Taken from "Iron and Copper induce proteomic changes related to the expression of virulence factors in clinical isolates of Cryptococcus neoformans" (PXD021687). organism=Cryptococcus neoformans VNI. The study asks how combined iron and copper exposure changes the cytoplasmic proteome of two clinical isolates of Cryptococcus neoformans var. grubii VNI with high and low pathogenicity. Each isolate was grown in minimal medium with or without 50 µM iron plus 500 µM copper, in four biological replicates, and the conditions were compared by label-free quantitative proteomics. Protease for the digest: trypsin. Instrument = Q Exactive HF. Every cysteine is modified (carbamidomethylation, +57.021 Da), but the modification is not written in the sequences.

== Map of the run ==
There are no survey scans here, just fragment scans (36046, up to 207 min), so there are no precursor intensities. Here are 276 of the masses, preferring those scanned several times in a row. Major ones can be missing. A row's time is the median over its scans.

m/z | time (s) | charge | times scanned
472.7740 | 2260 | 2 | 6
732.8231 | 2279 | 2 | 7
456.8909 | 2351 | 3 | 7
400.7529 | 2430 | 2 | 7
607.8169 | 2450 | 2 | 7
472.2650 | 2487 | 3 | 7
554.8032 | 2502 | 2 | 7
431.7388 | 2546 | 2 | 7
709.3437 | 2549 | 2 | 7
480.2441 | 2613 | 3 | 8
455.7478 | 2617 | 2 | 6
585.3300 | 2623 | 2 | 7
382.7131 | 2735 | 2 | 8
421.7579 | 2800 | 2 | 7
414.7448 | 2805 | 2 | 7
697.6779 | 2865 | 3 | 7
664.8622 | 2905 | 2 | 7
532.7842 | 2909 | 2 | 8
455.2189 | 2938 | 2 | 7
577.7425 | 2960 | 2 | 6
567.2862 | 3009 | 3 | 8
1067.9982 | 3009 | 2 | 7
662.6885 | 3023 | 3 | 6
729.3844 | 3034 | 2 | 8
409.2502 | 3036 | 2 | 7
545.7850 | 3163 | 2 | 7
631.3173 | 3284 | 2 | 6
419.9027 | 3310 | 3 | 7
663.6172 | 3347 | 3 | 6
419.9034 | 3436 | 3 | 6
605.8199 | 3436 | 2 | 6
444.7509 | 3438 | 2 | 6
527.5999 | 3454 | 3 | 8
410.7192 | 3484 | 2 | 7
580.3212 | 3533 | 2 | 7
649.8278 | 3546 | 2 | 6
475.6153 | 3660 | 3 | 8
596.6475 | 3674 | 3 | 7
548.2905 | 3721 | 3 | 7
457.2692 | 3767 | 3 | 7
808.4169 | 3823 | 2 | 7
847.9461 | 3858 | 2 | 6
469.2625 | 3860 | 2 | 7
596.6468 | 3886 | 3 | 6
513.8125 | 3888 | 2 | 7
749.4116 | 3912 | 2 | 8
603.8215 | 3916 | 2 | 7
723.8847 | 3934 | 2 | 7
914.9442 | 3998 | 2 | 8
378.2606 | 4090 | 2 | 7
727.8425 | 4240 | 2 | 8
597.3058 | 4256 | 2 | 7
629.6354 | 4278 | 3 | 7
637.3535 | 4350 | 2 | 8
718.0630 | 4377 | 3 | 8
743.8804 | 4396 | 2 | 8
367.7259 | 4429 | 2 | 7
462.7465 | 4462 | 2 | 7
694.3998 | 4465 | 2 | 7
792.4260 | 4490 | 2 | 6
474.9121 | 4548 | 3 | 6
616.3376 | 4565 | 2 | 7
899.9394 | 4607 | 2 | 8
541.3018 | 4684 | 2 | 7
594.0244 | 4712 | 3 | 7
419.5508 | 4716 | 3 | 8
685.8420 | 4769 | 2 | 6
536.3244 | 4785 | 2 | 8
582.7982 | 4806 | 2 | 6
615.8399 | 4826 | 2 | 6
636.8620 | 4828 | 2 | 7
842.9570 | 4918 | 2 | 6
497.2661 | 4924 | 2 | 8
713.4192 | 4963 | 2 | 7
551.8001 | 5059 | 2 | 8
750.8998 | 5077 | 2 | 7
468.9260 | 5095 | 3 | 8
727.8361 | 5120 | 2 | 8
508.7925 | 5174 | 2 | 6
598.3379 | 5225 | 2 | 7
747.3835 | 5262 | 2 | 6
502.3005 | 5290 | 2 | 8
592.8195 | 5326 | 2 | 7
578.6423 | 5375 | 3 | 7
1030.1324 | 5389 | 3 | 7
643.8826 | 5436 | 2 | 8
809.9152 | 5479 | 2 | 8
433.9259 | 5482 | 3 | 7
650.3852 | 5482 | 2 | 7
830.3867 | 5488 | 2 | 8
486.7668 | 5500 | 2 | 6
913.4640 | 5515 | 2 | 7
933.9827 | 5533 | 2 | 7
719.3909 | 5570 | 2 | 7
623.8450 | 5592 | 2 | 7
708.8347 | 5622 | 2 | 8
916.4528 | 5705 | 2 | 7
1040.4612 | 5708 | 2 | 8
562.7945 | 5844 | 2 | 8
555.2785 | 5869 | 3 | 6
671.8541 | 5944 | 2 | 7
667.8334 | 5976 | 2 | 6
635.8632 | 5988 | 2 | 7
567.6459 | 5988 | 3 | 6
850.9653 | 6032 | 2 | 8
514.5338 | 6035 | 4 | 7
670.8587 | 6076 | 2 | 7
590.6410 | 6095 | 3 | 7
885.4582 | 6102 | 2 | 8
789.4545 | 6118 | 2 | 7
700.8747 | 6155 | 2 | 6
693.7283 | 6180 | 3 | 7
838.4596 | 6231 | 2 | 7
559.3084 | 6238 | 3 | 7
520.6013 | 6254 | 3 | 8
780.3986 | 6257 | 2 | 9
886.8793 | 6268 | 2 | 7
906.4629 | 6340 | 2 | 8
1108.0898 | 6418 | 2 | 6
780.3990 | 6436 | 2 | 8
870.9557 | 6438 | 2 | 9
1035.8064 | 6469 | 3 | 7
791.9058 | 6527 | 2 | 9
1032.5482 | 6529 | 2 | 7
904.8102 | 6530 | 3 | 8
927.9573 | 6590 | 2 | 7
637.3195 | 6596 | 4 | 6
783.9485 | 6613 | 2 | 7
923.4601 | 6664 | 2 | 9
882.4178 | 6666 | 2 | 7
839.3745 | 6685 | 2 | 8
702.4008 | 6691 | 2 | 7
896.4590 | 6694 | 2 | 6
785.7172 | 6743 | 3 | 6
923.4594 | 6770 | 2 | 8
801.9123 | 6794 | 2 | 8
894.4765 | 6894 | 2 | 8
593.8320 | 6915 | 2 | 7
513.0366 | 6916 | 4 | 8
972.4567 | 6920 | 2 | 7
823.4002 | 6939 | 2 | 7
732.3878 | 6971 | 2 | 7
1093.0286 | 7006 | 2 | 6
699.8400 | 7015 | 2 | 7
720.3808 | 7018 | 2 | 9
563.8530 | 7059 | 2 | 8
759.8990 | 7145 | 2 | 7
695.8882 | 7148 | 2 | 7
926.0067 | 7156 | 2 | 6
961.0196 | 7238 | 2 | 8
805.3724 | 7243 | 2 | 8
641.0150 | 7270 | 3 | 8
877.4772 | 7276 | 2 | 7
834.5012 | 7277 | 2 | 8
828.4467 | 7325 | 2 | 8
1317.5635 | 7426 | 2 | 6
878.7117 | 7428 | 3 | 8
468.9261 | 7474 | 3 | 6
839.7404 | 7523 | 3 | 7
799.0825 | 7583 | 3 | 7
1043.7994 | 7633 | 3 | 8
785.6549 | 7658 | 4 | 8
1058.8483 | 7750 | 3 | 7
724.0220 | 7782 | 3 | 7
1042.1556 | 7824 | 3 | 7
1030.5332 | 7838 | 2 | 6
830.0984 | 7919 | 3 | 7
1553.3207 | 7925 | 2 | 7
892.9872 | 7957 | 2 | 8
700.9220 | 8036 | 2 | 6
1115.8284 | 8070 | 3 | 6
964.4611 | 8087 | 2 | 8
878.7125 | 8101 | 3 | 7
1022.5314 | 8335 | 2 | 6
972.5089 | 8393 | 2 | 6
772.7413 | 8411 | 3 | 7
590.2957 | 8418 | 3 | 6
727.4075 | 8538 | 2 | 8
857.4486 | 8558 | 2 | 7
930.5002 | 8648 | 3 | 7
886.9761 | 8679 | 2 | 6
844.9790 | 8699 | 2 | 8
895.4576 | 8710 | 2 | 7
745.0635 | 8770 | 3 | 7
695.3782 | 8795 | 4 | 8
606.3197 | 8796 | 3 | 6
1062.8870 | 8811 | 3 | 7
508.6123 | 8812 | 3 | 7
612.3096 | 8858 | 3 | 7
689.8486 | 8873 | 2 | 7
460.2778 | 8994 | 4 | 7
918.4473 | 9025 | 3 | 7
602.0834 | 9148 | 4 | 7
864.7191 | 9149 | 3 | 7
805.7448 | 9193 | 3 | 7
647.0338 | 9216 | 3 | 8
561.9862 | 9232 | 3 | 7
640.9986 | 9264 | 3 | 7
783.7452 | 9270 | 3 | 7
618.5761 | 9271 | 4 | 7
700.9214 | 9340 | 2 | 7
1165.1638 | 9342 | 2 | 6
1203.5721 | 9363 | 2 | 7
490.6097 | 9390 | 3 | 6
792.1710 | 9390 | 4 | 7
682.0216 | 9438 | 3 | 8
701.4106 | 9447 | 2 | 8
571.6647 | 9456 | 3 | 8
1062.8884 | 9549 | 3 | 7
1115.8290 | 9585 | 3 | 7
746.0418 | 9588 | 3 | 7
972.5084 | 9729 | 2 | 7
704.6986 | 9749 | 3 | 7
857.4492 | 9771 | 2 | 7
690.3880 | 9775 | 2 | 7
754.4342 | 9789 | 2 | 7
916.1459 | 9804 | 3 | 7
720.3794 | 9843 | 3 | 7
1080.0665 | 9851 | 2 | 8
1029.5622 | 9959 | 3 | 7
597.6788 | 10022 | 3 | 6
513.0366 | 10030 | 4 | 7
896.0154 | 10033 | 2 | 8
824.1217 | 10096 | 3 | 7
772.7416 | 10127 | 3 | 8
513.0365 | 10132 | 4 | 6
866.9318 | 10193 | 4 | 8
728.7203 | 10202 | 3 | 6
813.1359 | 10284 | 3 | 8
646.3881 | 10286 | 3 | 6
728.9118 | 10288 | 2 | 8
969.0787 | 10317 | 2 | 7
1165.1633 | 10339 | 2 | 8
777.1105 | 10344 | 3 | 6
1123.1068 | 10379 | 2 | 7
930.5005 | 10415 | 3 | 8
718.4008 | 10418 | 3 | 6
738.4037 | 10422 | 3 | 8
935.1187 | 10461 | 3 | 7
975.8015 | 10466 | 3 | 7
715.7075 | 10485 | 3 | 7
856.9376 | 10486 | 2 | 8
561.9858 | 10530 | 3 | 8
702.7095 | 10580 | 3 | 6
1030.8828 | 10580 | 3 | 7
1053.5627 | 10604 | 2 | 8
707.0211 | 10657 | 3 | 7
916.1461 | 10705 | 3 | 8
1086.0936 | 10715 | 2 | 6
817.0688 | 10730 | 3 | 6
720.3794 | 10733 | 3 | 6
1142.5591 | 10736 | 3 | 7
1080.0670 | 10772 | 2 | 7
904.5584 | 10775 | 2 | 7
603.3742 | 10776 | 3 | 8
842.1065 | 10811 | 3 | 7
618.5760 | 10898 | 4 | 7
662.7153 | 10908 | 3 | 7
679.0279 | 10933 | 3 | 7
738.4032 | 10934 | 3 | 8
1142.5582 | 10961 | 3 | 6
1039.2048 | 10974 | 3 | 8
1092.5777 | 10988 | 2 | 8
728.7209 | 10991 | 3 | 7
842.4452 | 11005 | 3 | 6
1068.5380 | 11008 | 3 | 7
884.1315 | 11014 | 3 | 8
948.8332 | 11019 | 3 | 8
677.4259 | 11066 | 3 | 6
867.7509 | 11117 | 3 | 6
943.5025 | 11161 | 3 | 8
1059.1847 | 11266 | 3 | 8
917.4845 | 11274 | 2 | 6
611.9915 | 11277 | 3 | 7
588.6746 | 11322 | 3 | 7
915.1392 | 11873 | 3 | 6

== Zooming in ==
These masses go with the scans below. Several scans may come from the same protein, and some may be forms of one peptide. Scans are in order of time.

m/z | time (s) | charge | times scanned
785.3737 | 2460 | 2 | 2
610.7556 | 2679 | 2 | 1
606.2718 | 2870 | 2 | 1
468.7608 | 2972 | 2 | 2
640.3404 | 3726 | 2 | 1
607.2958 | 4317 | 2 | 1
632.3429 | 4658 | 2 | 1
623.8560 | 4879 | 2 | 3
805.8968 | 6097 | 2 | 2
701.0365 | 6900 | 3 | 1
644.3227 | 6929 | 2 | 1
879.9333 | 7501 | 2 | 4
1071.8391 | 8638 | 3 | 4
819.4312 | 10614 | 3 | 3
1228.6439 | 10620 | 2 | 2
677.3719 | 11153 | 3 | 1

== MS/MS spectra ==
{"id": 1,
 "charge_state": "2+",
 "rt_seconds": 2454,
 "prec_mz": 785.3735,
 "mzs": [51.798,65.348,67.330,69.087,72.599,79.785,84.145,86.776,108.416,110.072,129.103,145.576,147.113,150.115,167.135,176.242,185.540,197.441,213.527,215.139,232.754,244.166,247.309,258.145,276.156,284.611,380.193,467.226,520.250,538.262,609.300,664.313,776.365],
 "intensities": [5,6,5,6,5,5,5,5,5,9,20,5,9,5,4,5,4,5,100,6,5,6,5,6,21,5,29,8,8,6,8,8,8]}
Best match: EIHSAAGGEDVLDEK
Match confidence: confident
Fragment matches:
* 380.193 = b(3)
* 276.156 = y(2)
* 129.103 = y(1)-H2O
* 110.072 = imm H
* 147.113 = y(1)
* 467.226 = b(4)
* 776.365 = prec-H2O²⁺
* 664.313 = y(13)²⁺
* 520.250 = b(5)-H2O
* 609.300 = b(6)
* 215.139 = a(2)
* 538.262 = b(5)
* 258.145 = y(2)-H2O

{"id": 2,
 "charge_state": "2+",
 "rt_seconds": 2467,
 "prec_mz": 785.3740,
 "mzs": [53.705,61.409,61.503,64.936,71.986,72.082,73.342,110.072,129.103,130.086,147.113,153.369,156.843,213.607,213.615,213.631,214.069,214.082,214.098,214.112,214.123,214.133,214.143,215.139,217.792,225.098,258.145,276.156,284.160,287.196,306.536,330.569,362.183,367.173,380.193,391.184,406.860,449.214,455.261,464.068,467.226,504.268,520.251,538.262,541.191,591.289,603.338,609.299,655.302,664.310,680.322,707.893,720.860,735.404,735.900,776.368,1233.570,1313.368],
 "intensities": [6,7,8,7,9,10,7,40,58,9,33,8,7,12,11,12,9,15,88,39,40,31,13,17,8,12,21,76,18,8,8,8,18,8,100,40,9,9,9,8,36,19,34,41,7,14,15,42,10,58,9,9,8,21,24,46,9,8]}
The same precursor as scan 1 and at about the same time. Shared peaks include that scan's b(3), b(4), b(5), b(6), y(1), y(2) and y(13)²⁺.
Best match: EIHSAAGGEDVLDEK
Match confidence: confident
Fragment matches:
* 380.193 = b(3)
* 276.156 = y(2)
* 664.310 = y(13)²⁺
* 129.103 = y(1)-H2O
* 776.368 = prec-H2O²⁺
* 609.299 = b(6)
* 538.262 = b(5)
* 110.072 = imm H
* 391.184 = y(3)
* 467.226 = b(4)
* 520.251 = b(5)-H2O
* 147.113 = y(1)
* 258.145 = y(2)-H2O
* 504.268 = y(4)
* 362.183 = b(3)-H2O
* 215.139 = a(2)
* 603.338 = y(5)
* 591.289 = b(6)-H2O
* 225.098 = internal HS
* 655.302 = y(13)-H2O²⁺
* 72.082 = imm V
* 130.086 = y(1)-NH3
* 449.214 = b(4)-H2O
* 367.173 = internal HSAA
* 720.860 = y(14)²⁺

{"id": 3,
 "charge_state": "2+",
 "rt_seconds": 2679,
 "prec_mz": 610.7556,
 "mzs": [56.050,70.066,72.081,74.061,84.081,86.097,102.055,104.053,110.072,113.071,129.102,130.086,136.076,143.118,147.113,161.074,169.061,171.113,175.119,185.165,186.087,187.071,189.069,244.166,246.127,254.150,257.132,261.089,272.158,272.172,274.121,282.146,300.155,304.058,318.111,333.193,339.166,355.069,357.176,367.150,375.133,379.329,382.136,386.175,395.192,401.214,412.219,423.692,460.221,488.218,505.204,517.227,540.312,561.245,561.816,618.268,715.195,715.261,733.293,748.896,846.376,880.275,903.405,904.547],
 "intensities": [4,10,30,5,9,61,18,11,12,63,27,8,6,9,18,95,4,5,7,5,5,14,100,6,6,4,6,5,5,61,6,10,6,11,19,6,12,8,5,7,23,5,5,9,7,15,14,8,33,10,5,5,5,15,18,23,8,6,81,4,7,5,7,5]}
Best match: GMEGLN(+0.98)GCEPR
Match confidence: confident
Fragment matches:
* 189.069 = b(2)
* 161.074 = a(2)
* 733.293 = y(6)
* 86.097 = imm L/I
* 272.172 = y(2)
* 460.221 = a(5)
* 618.268 = y(5)
* 375.133 = b(4)
* 318.111 = b(3)
* 102.055 = imm E
* 401.214 = y(3)
* 561.245 = y(4)
* 187.071 = internal EG
* 104.053 = imm M
* 70.066 = imm P
* 282.146 = internal EGL-H2O
* 488.218 = b(5)
* 143.118 = internal GL-CO
* 423.692 = y(7)²⁺
* 175.119 = y(1)
* 903.405 = y(8)
* 367.150 = y(6)²⁺
* 846.376 = y(7)
* 300.155 = internal EGL
* 171.113 = internal GL
* 261.089 = internal ME
* 169.061 = internal EG-H2O

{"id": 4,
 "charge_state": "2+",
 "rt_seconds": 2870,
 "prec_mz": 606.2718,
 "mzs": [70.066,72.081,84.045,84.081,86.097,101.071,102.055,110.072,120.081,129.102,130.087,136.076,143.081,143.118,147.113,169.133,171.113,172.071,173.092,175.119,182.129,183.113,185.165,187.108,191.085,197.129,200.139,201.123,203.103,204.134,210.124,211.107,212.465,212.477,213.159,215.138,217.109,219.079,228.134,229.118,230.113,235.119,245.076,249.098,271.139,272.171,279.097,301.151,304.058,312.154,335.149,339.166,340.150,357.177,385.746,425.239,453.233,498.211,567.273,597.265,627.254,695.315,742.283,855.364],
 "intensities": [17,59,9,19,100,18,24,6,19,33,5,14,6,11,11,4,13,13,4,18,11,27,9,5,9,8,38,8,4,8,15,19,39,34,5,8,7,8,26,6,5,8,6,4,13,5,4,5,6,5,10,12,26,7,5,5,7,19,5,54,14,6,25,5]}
Best match: QVEIDEYCR
Match confidence: confident
Fragment matches:
* 86.097 = imm L/I
* 72.081 = imm V
* 597.265 = prec-H2O²⁺
* 200.139 = a(2)
* 228.134 = b(2)
* 340.150 = b(3)-NH3
* 742.283 = y(5)
* 102.055 = imm E
* 498.211 = y(3)
* 211.107 = b(2)-NH3
* 101.071 = a(1)
* 175.119 = y(1)
* 210.124 = b(2)-H2O
* 627.254 = y(4)
* 136.076 = imm Y
* 339.166 = b(3)-H2O
* 335.149 = y(2)
* 84.045 = imm E-H2O
* 201.123 = internal VE-CO
* 357.177 = b(3)
* 453.233 = b(4)-NH3
* 245.076 = internal DE
* 229.118 = internal VE
* 855.364 = y(6)
* 567.273 = b(5)-H2O

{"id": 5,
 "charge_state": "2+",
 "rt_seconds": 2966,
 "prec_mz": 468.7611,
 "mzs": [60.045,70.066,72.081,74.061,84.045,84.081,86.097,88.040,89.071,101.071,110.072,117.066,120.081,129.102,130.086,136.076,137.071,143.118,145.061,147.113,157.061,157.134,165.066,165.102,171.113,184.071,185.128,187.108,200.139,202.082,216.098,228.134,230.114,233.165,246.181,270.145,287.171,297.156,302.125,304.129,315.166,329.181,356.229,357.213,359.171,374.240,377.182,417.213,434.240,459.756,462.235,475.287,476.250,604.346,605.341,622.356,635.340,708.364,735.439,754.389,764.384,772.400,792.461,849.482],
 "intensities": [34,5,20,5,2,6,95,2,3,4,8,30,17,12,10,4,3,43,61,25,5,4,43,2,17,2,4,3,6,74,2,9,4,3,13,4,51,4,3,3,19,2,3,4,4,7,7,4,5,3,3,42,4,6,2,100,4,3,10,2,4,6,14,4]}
Best match: SGGLFTQVK
Match confidence: confident
Fragment matches:
* 622.356 = y(5)
* 86.097 = imm L/I
* 202.082 = b(3)
* 145.061 = b(2)
* 287.171 = a(4)
* 143.118 = internal GL-CO
* 475.287 = y(4)
* 60.045 = a(1)
* 117.066 = a(2)
* 147.113 = y(1)
* 72.081 = imm V
* 315.166 = b(4)
* 120.081 = imm F
* 171.113 = internal GL
* 792.461 = y(7)
* 246.181 = y(2)
* 129.102 = y(1)-H2O
* 130.086 = y(1)-NH3
* 735.439 = y(6)
* 228.134 = internal QV
* 374.240 = y(3)
* 377.182 = internal FTQ
* 84.081 = imm K-NH3
* 200.139 = internal QV-CO
* 604.346 = y(5)-H2O
* 772.400 = b(8)-H2O
* 74.061 = imm T
* 434.240 = a(5)
* 476.250 = internal FTQV
* 230.114 = internal TQ
* 101.071 = imm Q
* 359.171 = internal FTQ-H2O
* 849.482 = y(8)
* 297.156 = b(4)-H2O
* 357.213 = y(3)-NH3
* 459.756 = prec-H2O²⁺
* 356.229 = y(3)-H2O
* 462.235 = b(5)
* 329.181 = internal TQV
* 84.045 = imm Q-NH3
* 184.071 = b(3)-H2O

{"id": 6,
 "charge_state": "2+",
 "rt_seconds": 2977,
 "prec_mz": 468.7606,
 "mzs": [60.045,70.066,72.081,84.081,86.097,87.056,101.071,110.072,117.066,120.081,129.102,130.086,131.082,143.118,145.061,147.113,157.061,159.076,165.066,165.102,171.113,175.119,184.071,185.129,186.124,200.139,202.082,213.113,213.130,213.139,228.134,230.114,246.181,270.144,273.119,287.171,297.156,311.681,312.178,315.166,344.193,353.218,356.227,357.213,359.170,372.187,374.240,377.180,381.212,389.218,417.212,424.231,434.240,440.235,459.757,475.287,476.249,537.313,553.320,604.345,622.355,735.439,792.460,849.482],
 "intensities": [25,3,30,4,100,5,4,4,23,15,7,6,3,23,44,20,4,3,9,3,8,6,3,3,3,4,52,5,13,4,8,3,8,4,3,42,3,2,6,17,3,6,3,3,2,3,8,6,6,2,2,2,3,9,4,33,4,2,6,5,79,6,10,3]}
The same precursor as scan 5 and at about the same time. The peaks in common include that scan's y(1), y(2), y(3), y(4), y(5), y(6), y(7) and y(8).
Best match: SGGLFTQVK
Match confidence: confident
Fragment matches:
* 86.097 = imm L/I
* 622.355 = y(5)
* 202.082 = b(3)
* 145.061 = b(2)
* 287.171 = a(4)
* 475.287 = y(4)
* 72.081 = imm V
* 60.045 = a(1)
* 117.066 = a(2)
* 143.118 = internal GL-CO
* 147.113 = y(1)
* 315.166 = b(4)
* 120.081 = imm F
* 792.460 = y(7)
* 246.181 = y(2)
* 228.134 = internal QV
* 171.113 = internal GL
* 374.240 = y(3)
* 129.102 = y(1)-H2O
* 735.439 = y(6)
* 130.086 = y(1)-NH3
* 377.180 = internal FTQ
* 604.345 = y(5)-H2O
* 101.071 = imm Q
* 459.757 = prec-H2O²⁺
* 476.249 = internal FTQV
* 84.081 = imm K-NH3
* 200.139 = internal QV-CO
* 297.156 = b(4)-H2O
* 356.227 = y(3)-H2O
* 849.482 = y(8)
* 184.071 = b(3)-H2O
* 357.213 = y(3)-NH3
* 230.114 = internal TQ
* 311.681 = y(5)²⁺
* 359.170 = internal FTQ-H2O

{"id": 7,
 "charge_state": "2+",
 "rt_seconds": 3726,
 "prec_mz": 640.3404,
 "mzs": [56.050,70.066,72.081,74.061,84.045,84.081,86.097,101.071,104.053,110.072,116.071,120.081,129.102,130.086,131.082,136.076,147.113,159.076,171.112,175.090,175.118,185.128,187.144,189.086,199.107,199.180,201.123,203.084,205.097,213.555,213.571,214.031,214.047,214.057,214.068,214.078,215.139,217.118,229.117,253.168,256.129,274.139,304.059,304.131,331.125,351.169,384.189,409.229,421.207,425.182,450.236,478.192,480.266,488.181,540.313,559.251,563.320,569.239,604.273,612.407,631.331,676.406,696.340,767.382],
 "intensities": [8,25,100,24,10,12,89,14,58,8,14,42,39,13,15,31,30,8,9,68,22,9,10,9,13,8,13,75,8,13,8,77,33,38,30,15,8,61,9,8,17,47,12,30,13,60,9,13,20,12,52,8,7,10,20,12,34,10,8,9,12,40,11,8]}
Best match: MATSNVLIVGM(+15.99)K
Match confidence: confident
Fragment matches:
* 72.081 = imm V
* 86.097 = imm L/I
* 203.084 = b(2)
* 175.090 = a(2)
* 351.169 = y(3)
* 104.053 = imm M
* 450.236 = y(4)
* 676.406 = y(6)
* 129.102 = y(1)-H2O
* 563.320 = y(5)
* 304.131 = b(3)
* 147.113 = y(1)
* 74.061 = imm T
* 130.086 = y(1)-NH3
* 631.331 = prec-H2O²⁺
* 84.081 = imm K-NH3
* 488.181 = b(5)-NH3
* 612.407 = y(6)-CH4SO
* 189.086 = internal TS
* 604.273 = b(6)
* 480.266 = y(9)-NH3²⁺

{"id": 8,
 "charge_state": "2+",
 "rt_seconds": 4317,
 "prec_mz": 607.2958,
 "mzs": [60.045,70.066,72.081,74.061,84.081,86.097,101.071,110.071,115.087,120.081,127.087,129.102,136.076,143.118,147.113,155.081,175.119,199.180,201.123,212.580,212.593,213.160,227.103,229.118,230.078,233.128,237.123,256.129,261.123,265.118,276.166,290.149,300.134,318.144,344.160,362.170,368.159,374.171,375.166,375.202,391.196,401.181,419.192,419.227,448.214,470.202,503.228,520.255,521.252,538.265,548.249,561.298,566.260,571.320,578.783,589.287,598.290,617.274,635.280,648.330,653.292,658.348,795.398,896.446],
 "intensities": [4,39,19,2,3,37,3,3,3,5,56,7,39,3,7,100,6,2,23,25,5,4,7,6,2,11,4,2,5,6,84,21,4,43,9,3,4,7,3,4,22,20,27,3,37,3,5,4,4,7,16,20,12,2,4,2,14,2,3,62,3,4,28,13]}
Best match: GPYTFSIGDTR
Match confidence: confident
Fragment matches:
* 155.081 = b(2)
* 276.166 = y(2)
* 648.330 = y(6)
* 127.087 = a(2)
* 318.144 = b(3)
* 70.066 = imm P
* 136.076 = imm Y
* 448.214 = y(4)
* 86.097 = imm L/I
* 795.398 = y(7)
* 419.192 = b(4)
* 201.123 = internal SI
* 391.196 = y(3)
* 290.149 = a(3)
* 401.181 = b(4)-H2O
* 561.298 = y(5)
* 548.249 = b(5)-H2O
* 598.290 = prec-H2O²⁺
* 896.446 = y(8)
* 566.260 = b(5)
* 233.128 = internal PY-CO
* 344.160 = internal PYT-H2O
* 538.265 = a(5)
* 265.118 = internal YT
* 175.119 = y(1)
* 120.081 = imm F
* 261.123 = internal PY
* 300.134 = b(3)-H2O
* 237.123 = internal YT-CO
* 60.045 = imm S
* 578.783 = y(10)²⁺
* 521.252 = y(9)-H2O²⁺
* 362.170 = internal PYT
* 635.280 = b(6)-H2O
* 653.292 = b(6)
* 74.061 = imm T

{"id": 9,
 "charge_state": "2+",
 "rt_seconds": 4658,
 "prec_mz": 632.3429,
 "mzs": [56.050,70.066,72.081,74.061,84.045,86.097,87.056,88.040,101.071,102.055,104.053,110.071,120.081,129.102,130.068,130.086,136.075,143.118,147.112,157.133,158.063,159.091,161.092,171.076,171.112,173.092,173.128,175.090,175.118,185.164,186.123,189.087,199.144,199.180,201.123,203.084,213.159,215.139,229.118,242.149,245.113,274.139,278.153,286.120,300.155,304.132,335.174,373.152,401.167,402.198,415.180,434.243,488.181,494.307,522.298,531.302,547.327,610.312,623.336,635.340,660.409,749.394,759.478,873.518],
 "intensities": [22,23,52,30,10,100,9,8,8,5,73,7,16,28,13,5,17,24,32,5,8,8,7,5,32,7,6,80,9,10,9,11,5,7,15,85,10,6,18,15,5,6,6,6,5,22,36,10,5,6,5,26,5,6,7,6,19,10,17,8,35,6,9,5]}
Relative to scan 7, this peptide measures about 16.00 Da lighter. The peaks in common include that scan's b(2), b(3) and y(1). Moved by the same mass: that scan's y(3) to 335.174, y(4) to 434.243, y(5) to 547.327, y(6) to 660.409.
Best match: MATSNVLIVGMK
Match confidence: confident
Fragment matches:
* 86.097 = imm L/I
* 203.084 = b(2)
* 175.090 = a(2)
* 104.053 = imm M
* 72.081 = imm V
* 335.174 = y(3)
* 660.409 = y(6)
* 147.112 = y(1)
* 74.061 = imm T
* 129.102 = y(1)-H2O
* 434.243 = y(4)
* 304.132 = b(3)
* 547.327 = y(5)
* 623.336 = prec-H2O²⁺
* 189.087 = internal TS
* 213.159 = internal VL
* 185.164 = internal VL-CO
* 373.152 = b(4)-H2O
* 759.478 = y(7)
* 87.056 = imm N
* 173.092 = internal AT
* 522.298 = y(10)-H2O²⁺
* 161.092 = internal TS-CO
* 402.198 = internal TSNV
* 286.120 = b(3)-H2O
* 531.302 = y(10)²⁺
* 278.153 = y(2)
* 873.518 = y(8)
* 171.076 = internal TS-H2O
* 488.181 = b(5)-NH3
* 130.086 = y(1)-NH3

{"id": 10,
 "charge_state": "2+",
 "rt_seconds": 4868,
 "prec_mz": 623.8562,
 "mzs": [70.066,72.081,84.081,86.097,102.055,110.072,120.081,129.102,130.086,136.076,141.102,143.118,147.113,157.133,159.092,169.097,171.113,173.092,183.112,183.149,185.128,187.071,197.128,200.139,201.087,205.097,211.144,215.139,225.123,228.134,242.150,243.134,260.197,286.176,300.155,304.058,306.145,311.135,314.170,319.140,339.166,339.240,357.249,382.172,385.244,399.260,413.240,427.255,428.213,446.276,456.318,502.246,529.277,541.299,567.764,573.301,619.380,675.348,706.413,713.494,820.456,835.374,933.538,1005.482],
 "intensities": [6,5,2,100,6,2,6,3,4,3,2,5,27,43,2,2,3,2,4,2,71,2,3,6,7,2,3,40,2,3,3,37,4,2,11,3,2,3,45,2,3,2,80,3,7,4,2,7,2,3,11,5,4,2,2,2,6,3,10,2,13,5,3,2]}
Best match: LAELNSYVPIK
Match confidence: confident
Fragment matches:
* 86.097 = imm L/I
* 357.249 = y(3)
* 185.128 = b(2)
* 314.170 = b(3)
* 157.133 = a(2)
* 215.139 = internal EL-CO
* 243.134 = internal EL
* 147.113 = y(1)
* 820.456 = y(7)
* 456.318 = y(4)
* 706.413 = y(6)
* 427.255 = b(4)
* 201.087 = internal AE
* 70.066 = imm P
* 200.139 = internal LN-CO
* 619.380 = y(5)
* 102.055 = imm E
* 72.081 = imm V
* 399.260 = a(4)
* 130.086 = y(1)-NH3
* 260.197 = y(2)
* 129.102 = y(1)-H2O
* 228.134 = internal LN
* 197.128 = internal VP
* 211.144 = internal PI
* 933.538 = y(8)
* 136.076 = imm Y
* 183.149 = internal PI-CO
* 286.176 = a(3)
* 541.299 = b(5)
* 225.123 = internal EL-H2O
* 84.081 = imm K-NH3
* 428.213 = internal AELN
* 173.092 = internal AE-CO
* 339.240 = y(3)-H2O

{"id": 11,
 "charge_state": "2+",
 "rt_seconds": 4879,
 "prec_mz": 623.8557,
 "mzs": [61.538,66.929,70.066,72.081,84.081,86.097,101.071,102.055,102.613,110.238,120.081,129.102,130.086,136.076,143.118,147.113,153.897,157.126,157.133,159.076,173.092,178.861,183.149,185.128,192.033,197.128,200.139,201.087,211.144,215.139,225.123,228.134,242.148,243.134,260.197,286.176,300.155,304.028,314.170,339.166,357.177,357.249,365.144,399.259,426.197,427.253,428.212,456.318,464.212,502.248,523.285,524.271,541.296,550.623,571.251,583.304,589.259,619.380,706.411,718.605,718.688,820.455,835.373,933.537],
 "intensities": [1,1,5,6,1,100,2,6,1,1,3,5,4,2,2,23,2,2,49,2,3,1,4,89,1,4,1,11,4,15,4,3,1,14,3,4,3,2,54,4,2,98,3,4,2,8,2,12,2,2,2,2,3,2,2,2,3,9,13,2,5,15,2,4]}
The same precursor as scan 10 and at about the same time. The peaks in common include that scan's y(1), y(2), y(3), y(4), y(5), y(6), y(7) and y(8).
Best match: LAELNSYVPIK
Match confidence: confident
Fragment matches:
* 86.097 = imm L/I
* 357.249 = y(3)
* 185.128 = b(2)
* 314.170 = b(3)
* 157.133 = a(2)
* 147.113 = y(1)
* 820.455 = y(7)
* 215.139 = internal EL-CO
* 243.134 = internal EL
* 706.411 = y(6)
* 456.318 = y(4)
* 201.087 = internal AE
* 619.380 = y(5)
* 427.253 = b(4)
* 72.081 = imm V
* 102.055 = imm E
* 129.102 = y(1)-H2O
* 70.066 = imm P
* 211.144 = internal PI
* 399.259 = a(4)
* 286.176 = a(3)
* 197.128 = internal VP
* 130.086 = y(1)-NH3
* 933.537 = y(8)
* 225.123 = internal EL-H2O
* 183.149 = internal PI-CO
* 339.166 = internal ELN-H2O
* 541.296 = b(5)
* 228.134 = internal LN
* 173.092 = internal AE-CO
* 260.197 = y(2)
* 365.144 = internal NSY
* 136.076 = imm Y
* 464.212 = internal NSYV
* 357.177 = internal ELN
* 428.212 = internal AELN
* 524.271 = b(5)-NH3
* 523.285 = b(5)-H2O
* 84.081 = imm K-NH3
* 200.139 = internal LN-CO

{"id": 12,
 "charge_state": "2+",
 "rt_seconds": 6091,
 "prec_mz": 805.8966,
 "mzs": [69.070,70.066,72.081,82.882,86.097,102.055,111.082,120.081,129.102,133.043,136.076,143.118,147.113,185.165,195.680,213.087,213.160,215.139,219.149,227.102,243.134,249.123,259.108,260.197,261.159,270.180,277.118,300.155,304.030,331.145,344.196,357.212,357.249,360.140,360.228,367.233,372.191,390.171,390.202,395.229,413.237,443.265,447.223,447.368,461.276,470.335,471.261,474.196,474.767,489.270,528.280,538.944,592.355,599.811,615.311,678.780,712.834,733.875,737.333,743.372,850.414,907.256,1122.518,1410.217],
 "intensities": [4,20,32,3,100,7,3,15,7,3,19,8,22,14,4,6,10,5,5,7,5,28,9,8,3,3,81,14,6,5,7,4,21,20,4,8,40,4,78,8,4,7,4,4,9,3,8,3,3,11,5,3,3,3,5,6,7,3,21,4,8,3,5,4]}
Best match: EFLVGSGAIGCEMLK
Match confidence: confident
Fragment matches:
* 86.097 = imm L/I
* 277.118 = b(2)
* 390.202 = b(3)
* 372.191 = b(3)-H2O
* 72.081 = imm V
* 249.123 = a(2)
* 147.113 = y(1)
* 737.333 = y(6)
* 120.081 = imm F
* 185.165 = internal LV-CO
* 489.270 = b(4)
* 213.160 = internal LV
* 259.108 = b(2)-H2O
* 461.276 = a(4)
* 471.261 = b(4)-H2O
* 260.197 = y(2)
* 850.414 = y(7)
* 129.102 = y(1)-H2O
* 102.055 = a(1)
* 331.145 = internal IGC
* 615.311 = b(6)-H2O
* 1122.518 = y(11)
* 528.280 = b(5)-H2O
* 743.372 = b(8)-H2O
* 360.228 = internal FLV
* 357.212 = internal LVGS
* 261.159 = internal FL
* 133.043 = imm C(cam)
* 270.180 = internal LVG

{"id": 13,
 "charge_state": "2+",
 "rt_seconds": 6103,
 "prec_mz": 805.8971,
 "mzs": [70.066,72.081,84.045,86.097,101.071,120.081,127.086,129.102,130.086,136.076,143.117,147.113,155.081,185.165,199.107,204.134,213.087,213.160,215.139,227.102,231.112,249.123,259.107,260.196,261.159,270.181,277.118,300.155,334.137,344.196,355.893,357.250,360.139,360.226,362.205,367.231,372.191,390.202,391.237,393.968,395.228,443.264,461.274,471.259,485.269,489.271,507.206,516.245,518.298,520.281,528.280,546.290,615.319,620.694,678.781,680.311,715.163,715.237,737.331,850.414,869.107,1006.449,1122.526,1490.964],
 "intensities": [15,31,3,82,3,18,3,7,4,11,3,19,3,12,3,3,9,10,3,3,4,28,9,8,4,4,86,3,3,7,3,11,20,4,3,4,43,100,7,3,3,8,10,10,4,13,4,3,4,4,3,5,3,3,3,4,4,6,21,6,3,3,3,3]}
Same precursor as scan 12 and at about the same time. The peaks in common include that scan's b(2), b(3), b(4), y(1), y(2), y(6), y(7) and y(11).
Best match: EFLVGSGAIGCEMLK
Match confidence: confident
Fragment matches:
* 390.202 = b(3)
* 277.118 = b(2)
* 86.097 = imm L/I
* 372.191 = b(3)-H2O
* 72.081 = imm V
* 249.123 = a(2)
* 737.331 = y(6)
* 147.113 = y(1)
* 120.081 = imm F
* 489.271 = b(4)
* 185.165 = internal LV-CO
* 461.274 = a(4)
* 213.160 = internal LV
* 471.259 = b(4)-H2O
* 259.107 = b(2)-H2O
* 260.196 = y(2)
* 129.102 = y(1)-H2O
* 391.237 = y(3)
* 850.414 = y(7)
* 546.290 = b(5)
* 518.298 = a(5)
* 680.311 = y(5)
* 261.159 = internal FL
* 130.086 = y(1)-NH3
* 360.226 = internal FLV
* 520.281 = y(4)
* 270.181 = internal LVG
* 1122.526 = y(11)
* 528.280 = b(5)-H2O
* 362.205 = a(3)
* 84.045 = imm E-H2O

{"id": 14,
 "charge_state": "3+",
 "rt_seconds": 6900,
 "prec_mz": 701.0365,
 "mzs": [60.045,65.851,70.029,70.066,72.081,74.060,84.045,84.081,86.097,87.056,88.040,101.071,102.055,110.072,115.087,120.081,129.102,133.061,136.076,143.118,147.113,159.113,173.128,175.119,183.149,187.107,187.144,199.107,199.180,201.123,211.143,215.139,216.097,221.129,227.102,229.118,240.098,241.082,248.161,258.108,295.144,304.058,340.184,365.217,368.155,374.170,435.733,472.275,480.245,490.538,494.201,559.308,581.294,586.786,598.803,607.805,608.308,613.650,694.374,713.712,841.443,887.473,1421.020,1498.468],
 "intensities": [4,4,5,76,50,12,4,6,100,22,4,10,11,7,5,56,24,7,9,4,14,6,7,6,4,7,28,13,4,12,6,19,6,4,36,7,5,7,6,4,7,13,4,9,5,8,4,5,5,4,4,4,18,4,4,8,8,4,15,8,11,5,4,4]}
Best match: TLKESLTNPEFFITDFAK
Match confidence: confident
Fragment matches:
* 86.097 = imm L/I
* 70.066 = imm P
* 120.081 = imm F
* 227.102 = internal PE
* 187.144 = a(2)
* 129.102 = y(1)-H2O
* 87.056 = imm N
* 215.139 = b(2)
* 581.294 = y(5)
* 694.374 = y(6)
* 147.113 = y(1)
* 199.107 = internal PE-CO
* 74.060 = y(1)²⁺
* 201.123 = y(2)-NH3
* 102.055 = imm E
* 841.443 = y(7)
* 365.217 = y(3)
* 374.170 = internal PEF
* 608.308 = y(10)²⁺ 13C
* 607.805 = y(10)²⁺
* 295.144 = internal FF
* 84.081 = imm K-NH3
* 216.097 = internal TN
* 480.245 = y(4)
* 887.473 = b(8)
* 472.275 = b(4)
* 559.308 = b(5)
* 88.040 = imm D
* 598.803 = y(10)-H2O²⁺
* 435.733 = b(8)-NH3²⁺
* 84.045 = imm E-H2O
* 60.045 = imm S

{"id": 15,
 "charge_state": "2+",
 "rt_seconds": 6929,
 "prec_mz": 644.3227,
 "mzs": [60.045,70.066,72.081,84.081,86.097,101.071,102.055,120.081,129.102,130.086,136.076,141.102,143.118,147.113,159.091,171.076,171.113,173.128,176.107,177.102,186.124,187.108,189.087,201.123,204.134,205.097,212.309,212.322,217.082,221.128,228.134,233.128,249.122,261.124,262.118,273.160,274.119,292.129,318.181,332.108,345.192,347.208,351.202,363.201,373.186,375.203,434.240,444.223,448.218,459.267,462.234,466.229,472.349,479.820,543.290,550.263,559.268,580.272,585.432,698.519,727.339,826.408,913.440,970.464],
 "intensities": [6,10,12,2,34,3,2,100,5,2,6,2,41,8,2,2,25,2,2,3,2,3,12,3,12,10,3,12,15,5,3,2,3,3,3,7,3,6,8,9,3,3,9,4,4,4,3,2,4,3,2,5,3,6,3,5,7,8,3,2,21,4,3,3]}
Best match: GLFGSVFNDFGK
Match confidence: confident
Fragment matches:
* 120.081 = imm F
* 143.118 = a(2)
* 86.097 = imm L/I
* 171.113 = b(2)
* 727.339 = y(6)
* 72.081 = imm V
* 204.134 = y(2)
* 205.097 = internal FG
* 351.202 = y(3)
* 580.272 = y(5)
* 318.181 = b(3)
* 147.113 = y(1)
* 559.268 = y(10)²⁺
* 292.129 = internal FGS
* 60.045 = imm S
* 129.102 = y(1)-H2O
* 466.229 = y(4)
* 550.263 = y(10)-H2O²⁺
* 826.408 = y(7)
* 448.218 = y(4)-H2O
* 375.203 = b(4)
* 970.464 = y(9)
* 274.119 = internal FGS-H2O
* 177.102 = internal FG-CO
* 434.240 = a(5)
* 543.290 = b(6)-H2O
* 262.118 = internal FN
* 347.208 = a(4)
* 187.108 = y(2)-NH3
* 913.440 = y(8)
* 186.124 = y(2)-H2O
* 462.234 = b(5)
* 84.081 = imm K-NH3
* 130.086 = y(1)-NH3
* 444.223 = b(5)-H2O

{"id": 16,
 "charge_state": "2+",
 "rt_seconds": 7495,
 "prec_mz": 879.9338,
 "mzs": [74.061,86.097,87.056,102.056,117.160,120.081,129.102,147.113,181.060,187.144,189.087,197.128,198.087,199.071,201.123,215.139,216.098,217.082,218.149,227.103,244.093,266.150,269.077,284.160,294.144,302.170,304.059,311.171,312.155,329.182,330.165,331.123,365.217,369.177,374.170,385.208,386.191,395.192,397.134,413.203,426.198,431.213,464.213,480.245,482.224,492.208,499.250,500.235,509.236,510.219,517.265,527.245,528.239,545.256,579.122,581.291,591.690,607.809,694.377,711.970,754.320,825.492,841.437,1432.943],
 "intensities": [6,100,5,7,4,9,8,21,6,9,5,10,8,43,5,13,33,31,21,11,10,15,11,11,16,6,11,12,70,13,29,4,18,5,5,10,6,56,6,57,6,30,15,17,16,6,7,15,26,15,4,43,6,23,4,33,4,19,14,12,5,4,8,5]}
Compared with scan 14, this peptide measures about 342.23 Da lighter. The peaks in common include scan 14's y(1), y(3), y(4), y(5), y(6), y(7) and y(10)²⁺.
Best match: ESLTNPEFFITDFAK
Match confidence: confident
Fragment matches:
* 86.097 = imm L/I
* 312.155 = b(3)-H2O
* 413.203 = b(4)-H2O
* 527.245 = b(5)-H2O
* 199.071 = b(2)-H2O
* 581.291 = y(5)
* 216.098 = internal TN
* 217.082 = b(2)
* 431.213 = b(4)
* 330.165 = b(3)
* 545.256 = b(5)
* 147.113 = y(1)
* 218.149 = y(2)
* 607.809 = y(10)²⁺
* 365.217 = y(3)
* 480.245 = y(4)
* 694.377 = y(6)
* 215.139 = internal LT
* 329.182 = internal LTN
* 311.171 = internal LTN-H2O
* 227.103 = internal PE
* 197.128 = internal LT-H2O
* 120.081 = imm F
* 187.144 = internal LT-CO
* 129.102 = y(1)-H2O
* 841.437 = y(7)
* 198.087 = internal TN-H2O
* 102.056 = a(1)
* 302.170 = a(3)
* 74.061 = imm T
* 754.320 = b(7)-NH3
* 374.170 = internal PEF
* 201.123 = y(2)-NH3
* 87.056 = imm N
* 189.087 = a(2)
* 517.265 = a(5)

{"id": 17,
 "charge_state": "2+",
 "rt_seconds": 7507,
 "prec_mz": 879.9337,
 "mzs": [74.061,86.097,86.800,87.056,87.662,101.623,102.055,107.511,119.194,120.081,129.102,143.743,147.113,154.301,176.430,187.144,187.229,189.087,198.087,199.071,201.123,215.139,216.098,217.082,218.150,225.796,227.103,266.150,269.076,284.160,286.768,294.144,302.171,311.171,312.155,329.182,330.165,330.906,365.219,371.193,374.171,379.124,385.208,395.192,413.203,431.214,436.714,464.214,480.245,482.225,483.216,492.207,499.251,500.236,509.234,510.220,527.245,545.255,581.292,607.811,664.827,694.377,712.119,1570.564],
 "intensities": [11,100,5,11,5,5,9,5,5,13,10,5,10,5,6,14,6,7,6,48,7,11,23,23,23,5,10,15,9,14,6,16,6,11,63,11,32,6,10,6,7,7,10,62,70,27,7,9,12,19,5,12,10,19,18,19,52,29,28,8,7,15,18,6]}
The same precursor as scan 16 and at about the same time. The peaks in common include scan 16's b(5), y(1), y(2), y(3), y(4), y(5), y(6) and y(10)²⁺.
Best match: ESLTNPEFFITDFAK
Match confidence: confident
Fragment matches:
* 86.097 = imm L/I
* 413.203 = b(4)-H2O
* 312.155 = b(3)-H2O
* 527.245 = b(5)-H2O
* 199.071 = b(2)-H2O
* 330.165 = b(3)
* 545.255 = b(5)
* 581.292 = y(5)
* 431.214 = b(4)
* 216.098 = internal TN
* 218.150 = y(2)
* 217.082 = b(2)
* 694.377 = y(6)
* 187.144 = internal LT-CO
* 120.081 = imm F
* 480.245 = y(4)
* 311.171 = internal LTN-H2O
* 87.056 = imm N
* 215.139 = internal LT
* 329.182 = internal LTN
* 74.061 = imm T
* 147.113 = y(1)
* 365.219 = y(3)
* 227.103 = internal PE
* 129.102 = y(1)-H2O
* 102.055 = a(1)
* 607.811 = y(10)²⁺
* 374.171 = internal PEF
* 201.123 = y(2)-NH3
* 664.827 = y(11)²⁺
* 189.087 = a(2)
* 198.087 = internal TN-H2O
* 302.171 = a(3)

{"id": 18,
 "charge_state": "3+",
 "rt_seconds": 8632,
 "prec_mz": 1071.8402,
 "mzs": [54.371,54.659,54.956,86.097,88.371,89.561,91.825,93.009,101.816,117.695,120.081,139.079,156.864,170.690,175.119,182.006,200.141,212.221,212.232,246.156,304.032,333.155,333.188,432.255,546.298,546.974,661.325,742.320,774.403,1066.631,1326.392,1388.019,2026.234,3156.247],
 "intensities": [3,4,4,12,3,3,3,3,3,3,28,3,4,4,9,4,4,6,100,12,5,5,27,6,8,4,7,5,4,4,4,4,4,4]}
Best match: VGPETENVYGDEFFANIDGVTNALDNVSAR
Match confidence: possible
Fragment matches:
* 120.081 = imm F
* 333.188 = y(3)
* 246.156 = y(2)
* 86.097 = imm L/I
* 175.119 = y(1)
* 546.298 = y(5)
* 661.325 = y(6)
* 432.255 = y(4)
* 333.155 = internal FAN
* 774.403 = y(7)

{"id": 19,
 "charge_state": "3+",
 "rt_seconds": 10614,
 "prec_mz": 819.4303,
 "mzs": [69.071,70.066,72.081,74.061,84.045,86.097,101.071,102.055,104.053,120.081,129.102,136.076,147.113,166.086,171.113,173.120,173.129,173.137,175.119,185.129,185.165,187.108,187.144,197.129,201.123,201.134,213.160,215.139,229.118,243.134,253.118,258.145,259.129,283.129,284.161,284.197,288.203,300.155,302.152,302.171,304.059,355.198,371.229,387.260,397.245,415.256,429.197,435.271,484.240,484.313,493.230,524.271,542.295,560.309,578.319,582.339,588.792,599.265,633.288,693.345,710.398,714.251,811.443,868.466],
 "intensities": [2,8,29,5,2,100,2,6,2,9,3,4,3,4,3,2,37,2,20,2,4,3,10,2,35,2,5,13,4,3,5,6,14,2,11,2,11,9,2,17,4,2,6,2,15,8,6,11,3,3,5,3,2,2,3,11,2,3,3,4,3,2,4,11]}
Best match: TVTIYDPSAVEIADLGTQFFLR
Match confidence: confident
Fragment matches:
* 86.097 = imm L/I
* 173.129 = a(2)
* 201.123 = b(2)
* 72.081 = imm V
* 175.119 = y(1)
* 302.171 = b(3)
* 397.245 = b(4)-H2O
* 215.139 = internal TI
* 288.203 = y(2)
* 582.339 = y(4)
* 435.271 = y(3)
* 284.161 = b(3)-H2O
* 868.466 = y(7)
* 187.144 = internal TI-CO
* 300.155 = internal AVE
* 120.081 = imm F
* 415.256 = b(4)
* 70.066 = imm P
* 258.145 = internal SAV
* 102.055 = imm E
* 429.197 = internal EIAD
* 74.061 = a(1)
* 493.230 = internal TIYD
* 229.118 = internal VE
* 693.345 = b(6)
* 811.443 = y(6)
* 136.076 = imm Y
* 243.134 = internal EI
* 578.319 = b(5)
* 484.240 = internal PSAVE
* 710.398 = y(5)
* 171.113 = internal AV
* 560.309 = b(5)-H2O
* 185.129 = internal IA
* 387.260 = a(4)
* 101.071 = imm Q
* 84.045 = imm E-H2O
* 197.129 = internal TI-H2O
* 355.198 = internal PSAV

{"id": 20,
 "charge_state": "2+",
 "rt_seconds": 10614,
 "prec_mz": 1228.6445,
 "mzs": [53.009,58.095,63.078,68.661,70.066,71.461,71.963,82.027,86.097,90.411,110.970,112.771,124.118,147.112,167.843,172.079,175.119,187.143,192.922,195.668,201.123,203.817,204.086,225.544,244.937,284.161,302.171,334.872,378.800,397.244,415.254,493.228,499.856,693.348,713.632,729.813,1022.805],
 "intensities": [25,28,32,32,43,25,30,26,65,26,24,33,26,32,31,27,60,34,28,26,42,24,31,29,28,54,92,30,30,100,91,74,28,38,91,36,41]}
Same neutral mass as scan 19, in a different charge state and at about the same time. Recurring here: scan 19's b(2), b(3), b(4), b(6) and y(1).
Best match: TVTIYDPSAVEIADLGTQFFLR
Match confidence: possible
Fragment matches:
* 397.244 = b(4)-H2O
* 302.171 = b(3)
* 415.254 = b(4)
* 493.228 = internal TIYD
* 86.097 = imm L/I
* 175.119 = y(1)
* 284.161 = b(3)-H2O
* 70.066 = imm P
* 201.123 = b(2)
* 693.348 = b(6)

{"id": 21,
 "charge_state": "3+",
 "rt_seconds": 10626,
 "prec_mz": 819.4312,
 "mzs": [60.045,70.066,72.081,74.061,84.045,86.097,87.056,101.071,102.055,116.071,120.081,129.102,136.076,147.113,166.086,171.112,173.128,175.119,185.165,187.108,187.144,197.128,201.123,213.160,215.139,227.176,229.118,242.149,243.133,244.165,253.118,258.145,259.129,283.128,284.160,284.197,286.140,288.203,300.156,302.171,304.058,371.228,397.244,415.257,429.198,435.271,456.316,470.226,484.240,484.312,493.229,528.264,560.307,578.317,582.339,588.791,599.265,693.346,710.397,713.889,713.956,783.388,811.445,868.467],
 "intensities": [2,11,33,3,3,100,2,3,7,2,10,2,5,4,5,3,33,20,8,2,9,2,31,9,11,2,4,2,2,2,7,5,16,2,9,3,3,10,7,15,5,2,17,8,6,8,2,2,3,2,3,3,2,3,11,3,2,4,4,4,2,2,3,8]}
The same precursor as scan 19 and at about the same time. Shared peaks include scan 19's b(6), y(1), y(2), y(3), y(4), y(5), y(6) and y(7).
Best match: TVTIYDPSAVEIADLGTQFFLR
Match confidence: confident
Fragment matches:
* 86.097 = imm L/I
* 72.081 = imm V
* 173.128 = a(2)
* 201.123 = b(2)
* 175.119 = y(1)
* 397.244 = b(4)-H2O
* 302.171 = b(3)
* 215.139 = internal TI
* 582.339 = y(4)
* 70.066 = imm P
* 120.081 = imm F
* 288.203 = y(2)
* 187.144 = internal TI-CO
* 284.160 = b(3)-H2O
* 415.257 = b(4)
* 868.467 = y(7)
* 435.271 = y(3)
* 102.055 = imm E
* 300.156 = internal AVE
* 429.198 = internal EIAD
* 258.145 = internal SAV
* 136.076 = imm Y
* 710.397 = y(5)
* 229.118 = internal VE
* 693.346 = b(6)
* 74.061 = a(1)
* 101.071 = imm Q
* 171.112 = internal AV
* 484.240 = internal PSAVE
* 84.045 = imm E-H2O
* 493.229 = internal TIYD
* 286.140 = internal DLG
* 578.317 = b(5)
* 811.445 = y(6)
* 60.045 = imm S
* 197.128 = internal TI-H2O
* 243.133 = internal EI
* 560.307 = b(5)-H2O

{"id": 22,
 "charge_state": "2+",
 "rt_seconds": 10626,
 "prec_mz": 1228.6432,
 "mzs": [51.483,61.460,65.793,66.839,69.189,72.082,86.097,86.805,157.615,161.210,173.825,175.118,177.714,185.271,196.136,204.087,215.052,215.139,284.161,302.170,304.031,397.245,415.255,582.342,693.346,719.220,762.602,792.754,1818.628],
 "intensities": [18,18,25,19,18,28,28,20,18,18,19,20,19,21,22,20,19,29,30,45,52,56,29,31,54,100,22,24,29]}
Same neutral mass as scan 21, at another charge and at about the same time. The peaks in common include scan 21's b(3), b(4), b(6), y(1) and y(4).
Best match: TVTIYDPSAVEIADLGTQFFLR
Match confidence: possible
Fragment matches:
* 397.245 = b(4)-H2O
* 693.346 = b(6)
* 302.170 = b(3)
* 582.342 = y(4)
* 284.161 = b(3)-H2O
* 415.255 = b(4)
* 72.082 = imm V
* 86.097 = imm L/I
* 175.118 = y(1)

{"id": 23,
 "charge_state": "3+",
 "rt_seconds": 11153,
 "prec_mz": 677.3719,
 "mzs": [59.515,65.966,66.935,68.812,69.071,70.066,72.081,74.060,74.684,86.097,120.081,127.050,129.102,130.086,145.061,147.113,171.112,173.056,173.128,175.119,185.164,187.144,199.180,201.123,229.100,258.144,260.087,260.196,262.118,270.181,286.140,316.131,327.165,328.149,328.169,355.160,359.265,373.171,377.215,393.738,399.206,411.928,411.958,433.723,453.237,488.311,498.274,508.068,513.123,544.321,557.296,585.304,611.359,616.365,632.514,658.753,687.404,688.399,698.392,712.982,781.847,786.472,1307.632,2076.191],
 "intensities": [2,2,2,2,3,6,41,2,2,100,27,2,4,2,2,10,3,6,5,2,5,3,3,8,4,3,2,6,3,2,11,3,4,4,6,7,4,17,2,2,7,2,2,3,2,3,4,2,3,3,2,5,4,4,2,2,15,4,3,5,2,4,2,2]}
Best match: GDLSPMVAVIGGFVAQEVLK
Match confidence: confident
Fragment matches:
* 86.097 = imm L/I
* 72.081 = imm V
* 120.081 = imm F
* 373.171 = b(4)
* 687.404 = y(6)
* 286.140 = b(3)
* 147.113 = y(1)
* 201.123 = internal LS
* 355.160 = b(4)-H2O
* 399.206 = internal PMVA
* 260.196 = y(2)
* 70.066 = imm P
* 328.169 = internal PMV
* 173.056 = b(2)
* 173.128 = internal LS-CO
* 786.472 = y(7)
* 129.102 = y(1)-H2O
* 498.274 = internal PMVAV
* 616.365 = y(5)
* 229.100 = internal PM
* 611.359 = internal PMVAVI
* 359.265 = y(3)
* 171.112 = internal VA
* 258.144 = a(3)
* 262.118 = internal GGF
* 316.131 = internal SPM
* 488.311 = y(4)
* 74.060 = y(1)²⁺
* 270.181 = internal VAV
* 145.061 = a(2)
* 130.086 = y(1)-NH3
* 393.738 = y(7)²⁺

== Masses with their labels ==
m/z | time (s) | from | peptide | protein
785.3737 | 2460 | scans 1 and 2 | EIHSAAGGEDVLDEK | Ubiquitin-activating enzyme E1 1 (J9VE11)
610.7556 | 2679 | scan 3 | GMEGLN(+0.98)GCEPR | Ubiquitin-activating enzyme E1 1 (J9VE11)
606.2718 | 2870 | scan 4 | QVEIDEYCR | Ubiquitin-activating enzyme E1 1 (J9VE11)
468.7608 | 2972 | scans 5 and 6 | SGGLFTQVK | Ubiquitin-activating enzyme E1 1 (J9VE11)
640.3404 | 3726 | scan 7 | MATSNVLIVGM(+15.99)K | Ubiquitin-activating enzyme E1 1 (J9VE11)
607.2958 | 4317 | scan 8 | GPYTFSIGDTR | Ubiquitin-activating enzyme E1 1 (J9VE11)
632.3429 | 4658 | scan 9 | MATSNVLIVGMK | Ubiquitin-activating enzyme E1 1 (J9VE11)
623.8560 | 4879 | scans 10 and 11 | LAELNSYVPIK | Ubiquitin-activating enzyme E1 1 (J9VE11)
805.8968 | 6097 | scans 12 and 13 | EFLVGSGAIGCEMLK | Ubiquitin-activating enzyme E1 1 (J9VE11)
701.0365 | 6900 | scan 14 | TLKESLTNPEFFITDFAK | Ubiquitin-activating enzyme E1 1 (J9VE11)
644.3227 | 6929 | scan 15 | GLFGSVFNDFGK | Ubiquitin-activating enzyme E1 1 (J9VE11)
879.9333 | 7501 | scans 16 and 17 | ESLTNPEFFITDFAK | Ubiquitin-activating enzyme E1 1 (J9VE11)
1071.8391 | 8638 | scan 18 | VGPETENVYGDEFFANIDGVTNALDNVSAR (uncertain) | Ubiquitin-activating enzyme E1 1 (J9VE11), if the peptide is right
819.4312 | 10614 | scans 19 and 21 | TVTIYDPSAVEIADLGTQFFLR | Ubiquitin-activating enzyme E1 1 (J9VE11)
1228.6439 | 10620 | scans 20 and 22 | TVTIYDPSAVEIADLGTQFFLR (uncertain) | Ubiquitin-activating enzyme E1 1 (J9VE11), if the peptide is right
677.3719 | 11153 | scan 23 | GDLSPMVAVIGGFVAQEVLK | Ubiquitin-activating enzyme E1 1 (J9VE11)

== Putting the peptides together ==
- Scans 1, 2, 3, 4, 5, 6, 7, 8, 9, 10, 11, 12, 13, 14, 15, 16, 17, 19, 21 and 23: 13 peptides of Ubiquitin-activating enzyme E1 1 (CNAG_00136, J9VE11). These scans cover residues 36-47, 64-85, 101-111, 140-148, 161-172, 223-233, 239-249, 256-264, 273-290, 332-346, 357-376 and 434-448 of its 1015 residues. Scans 18, 20 and 22 may belong here too.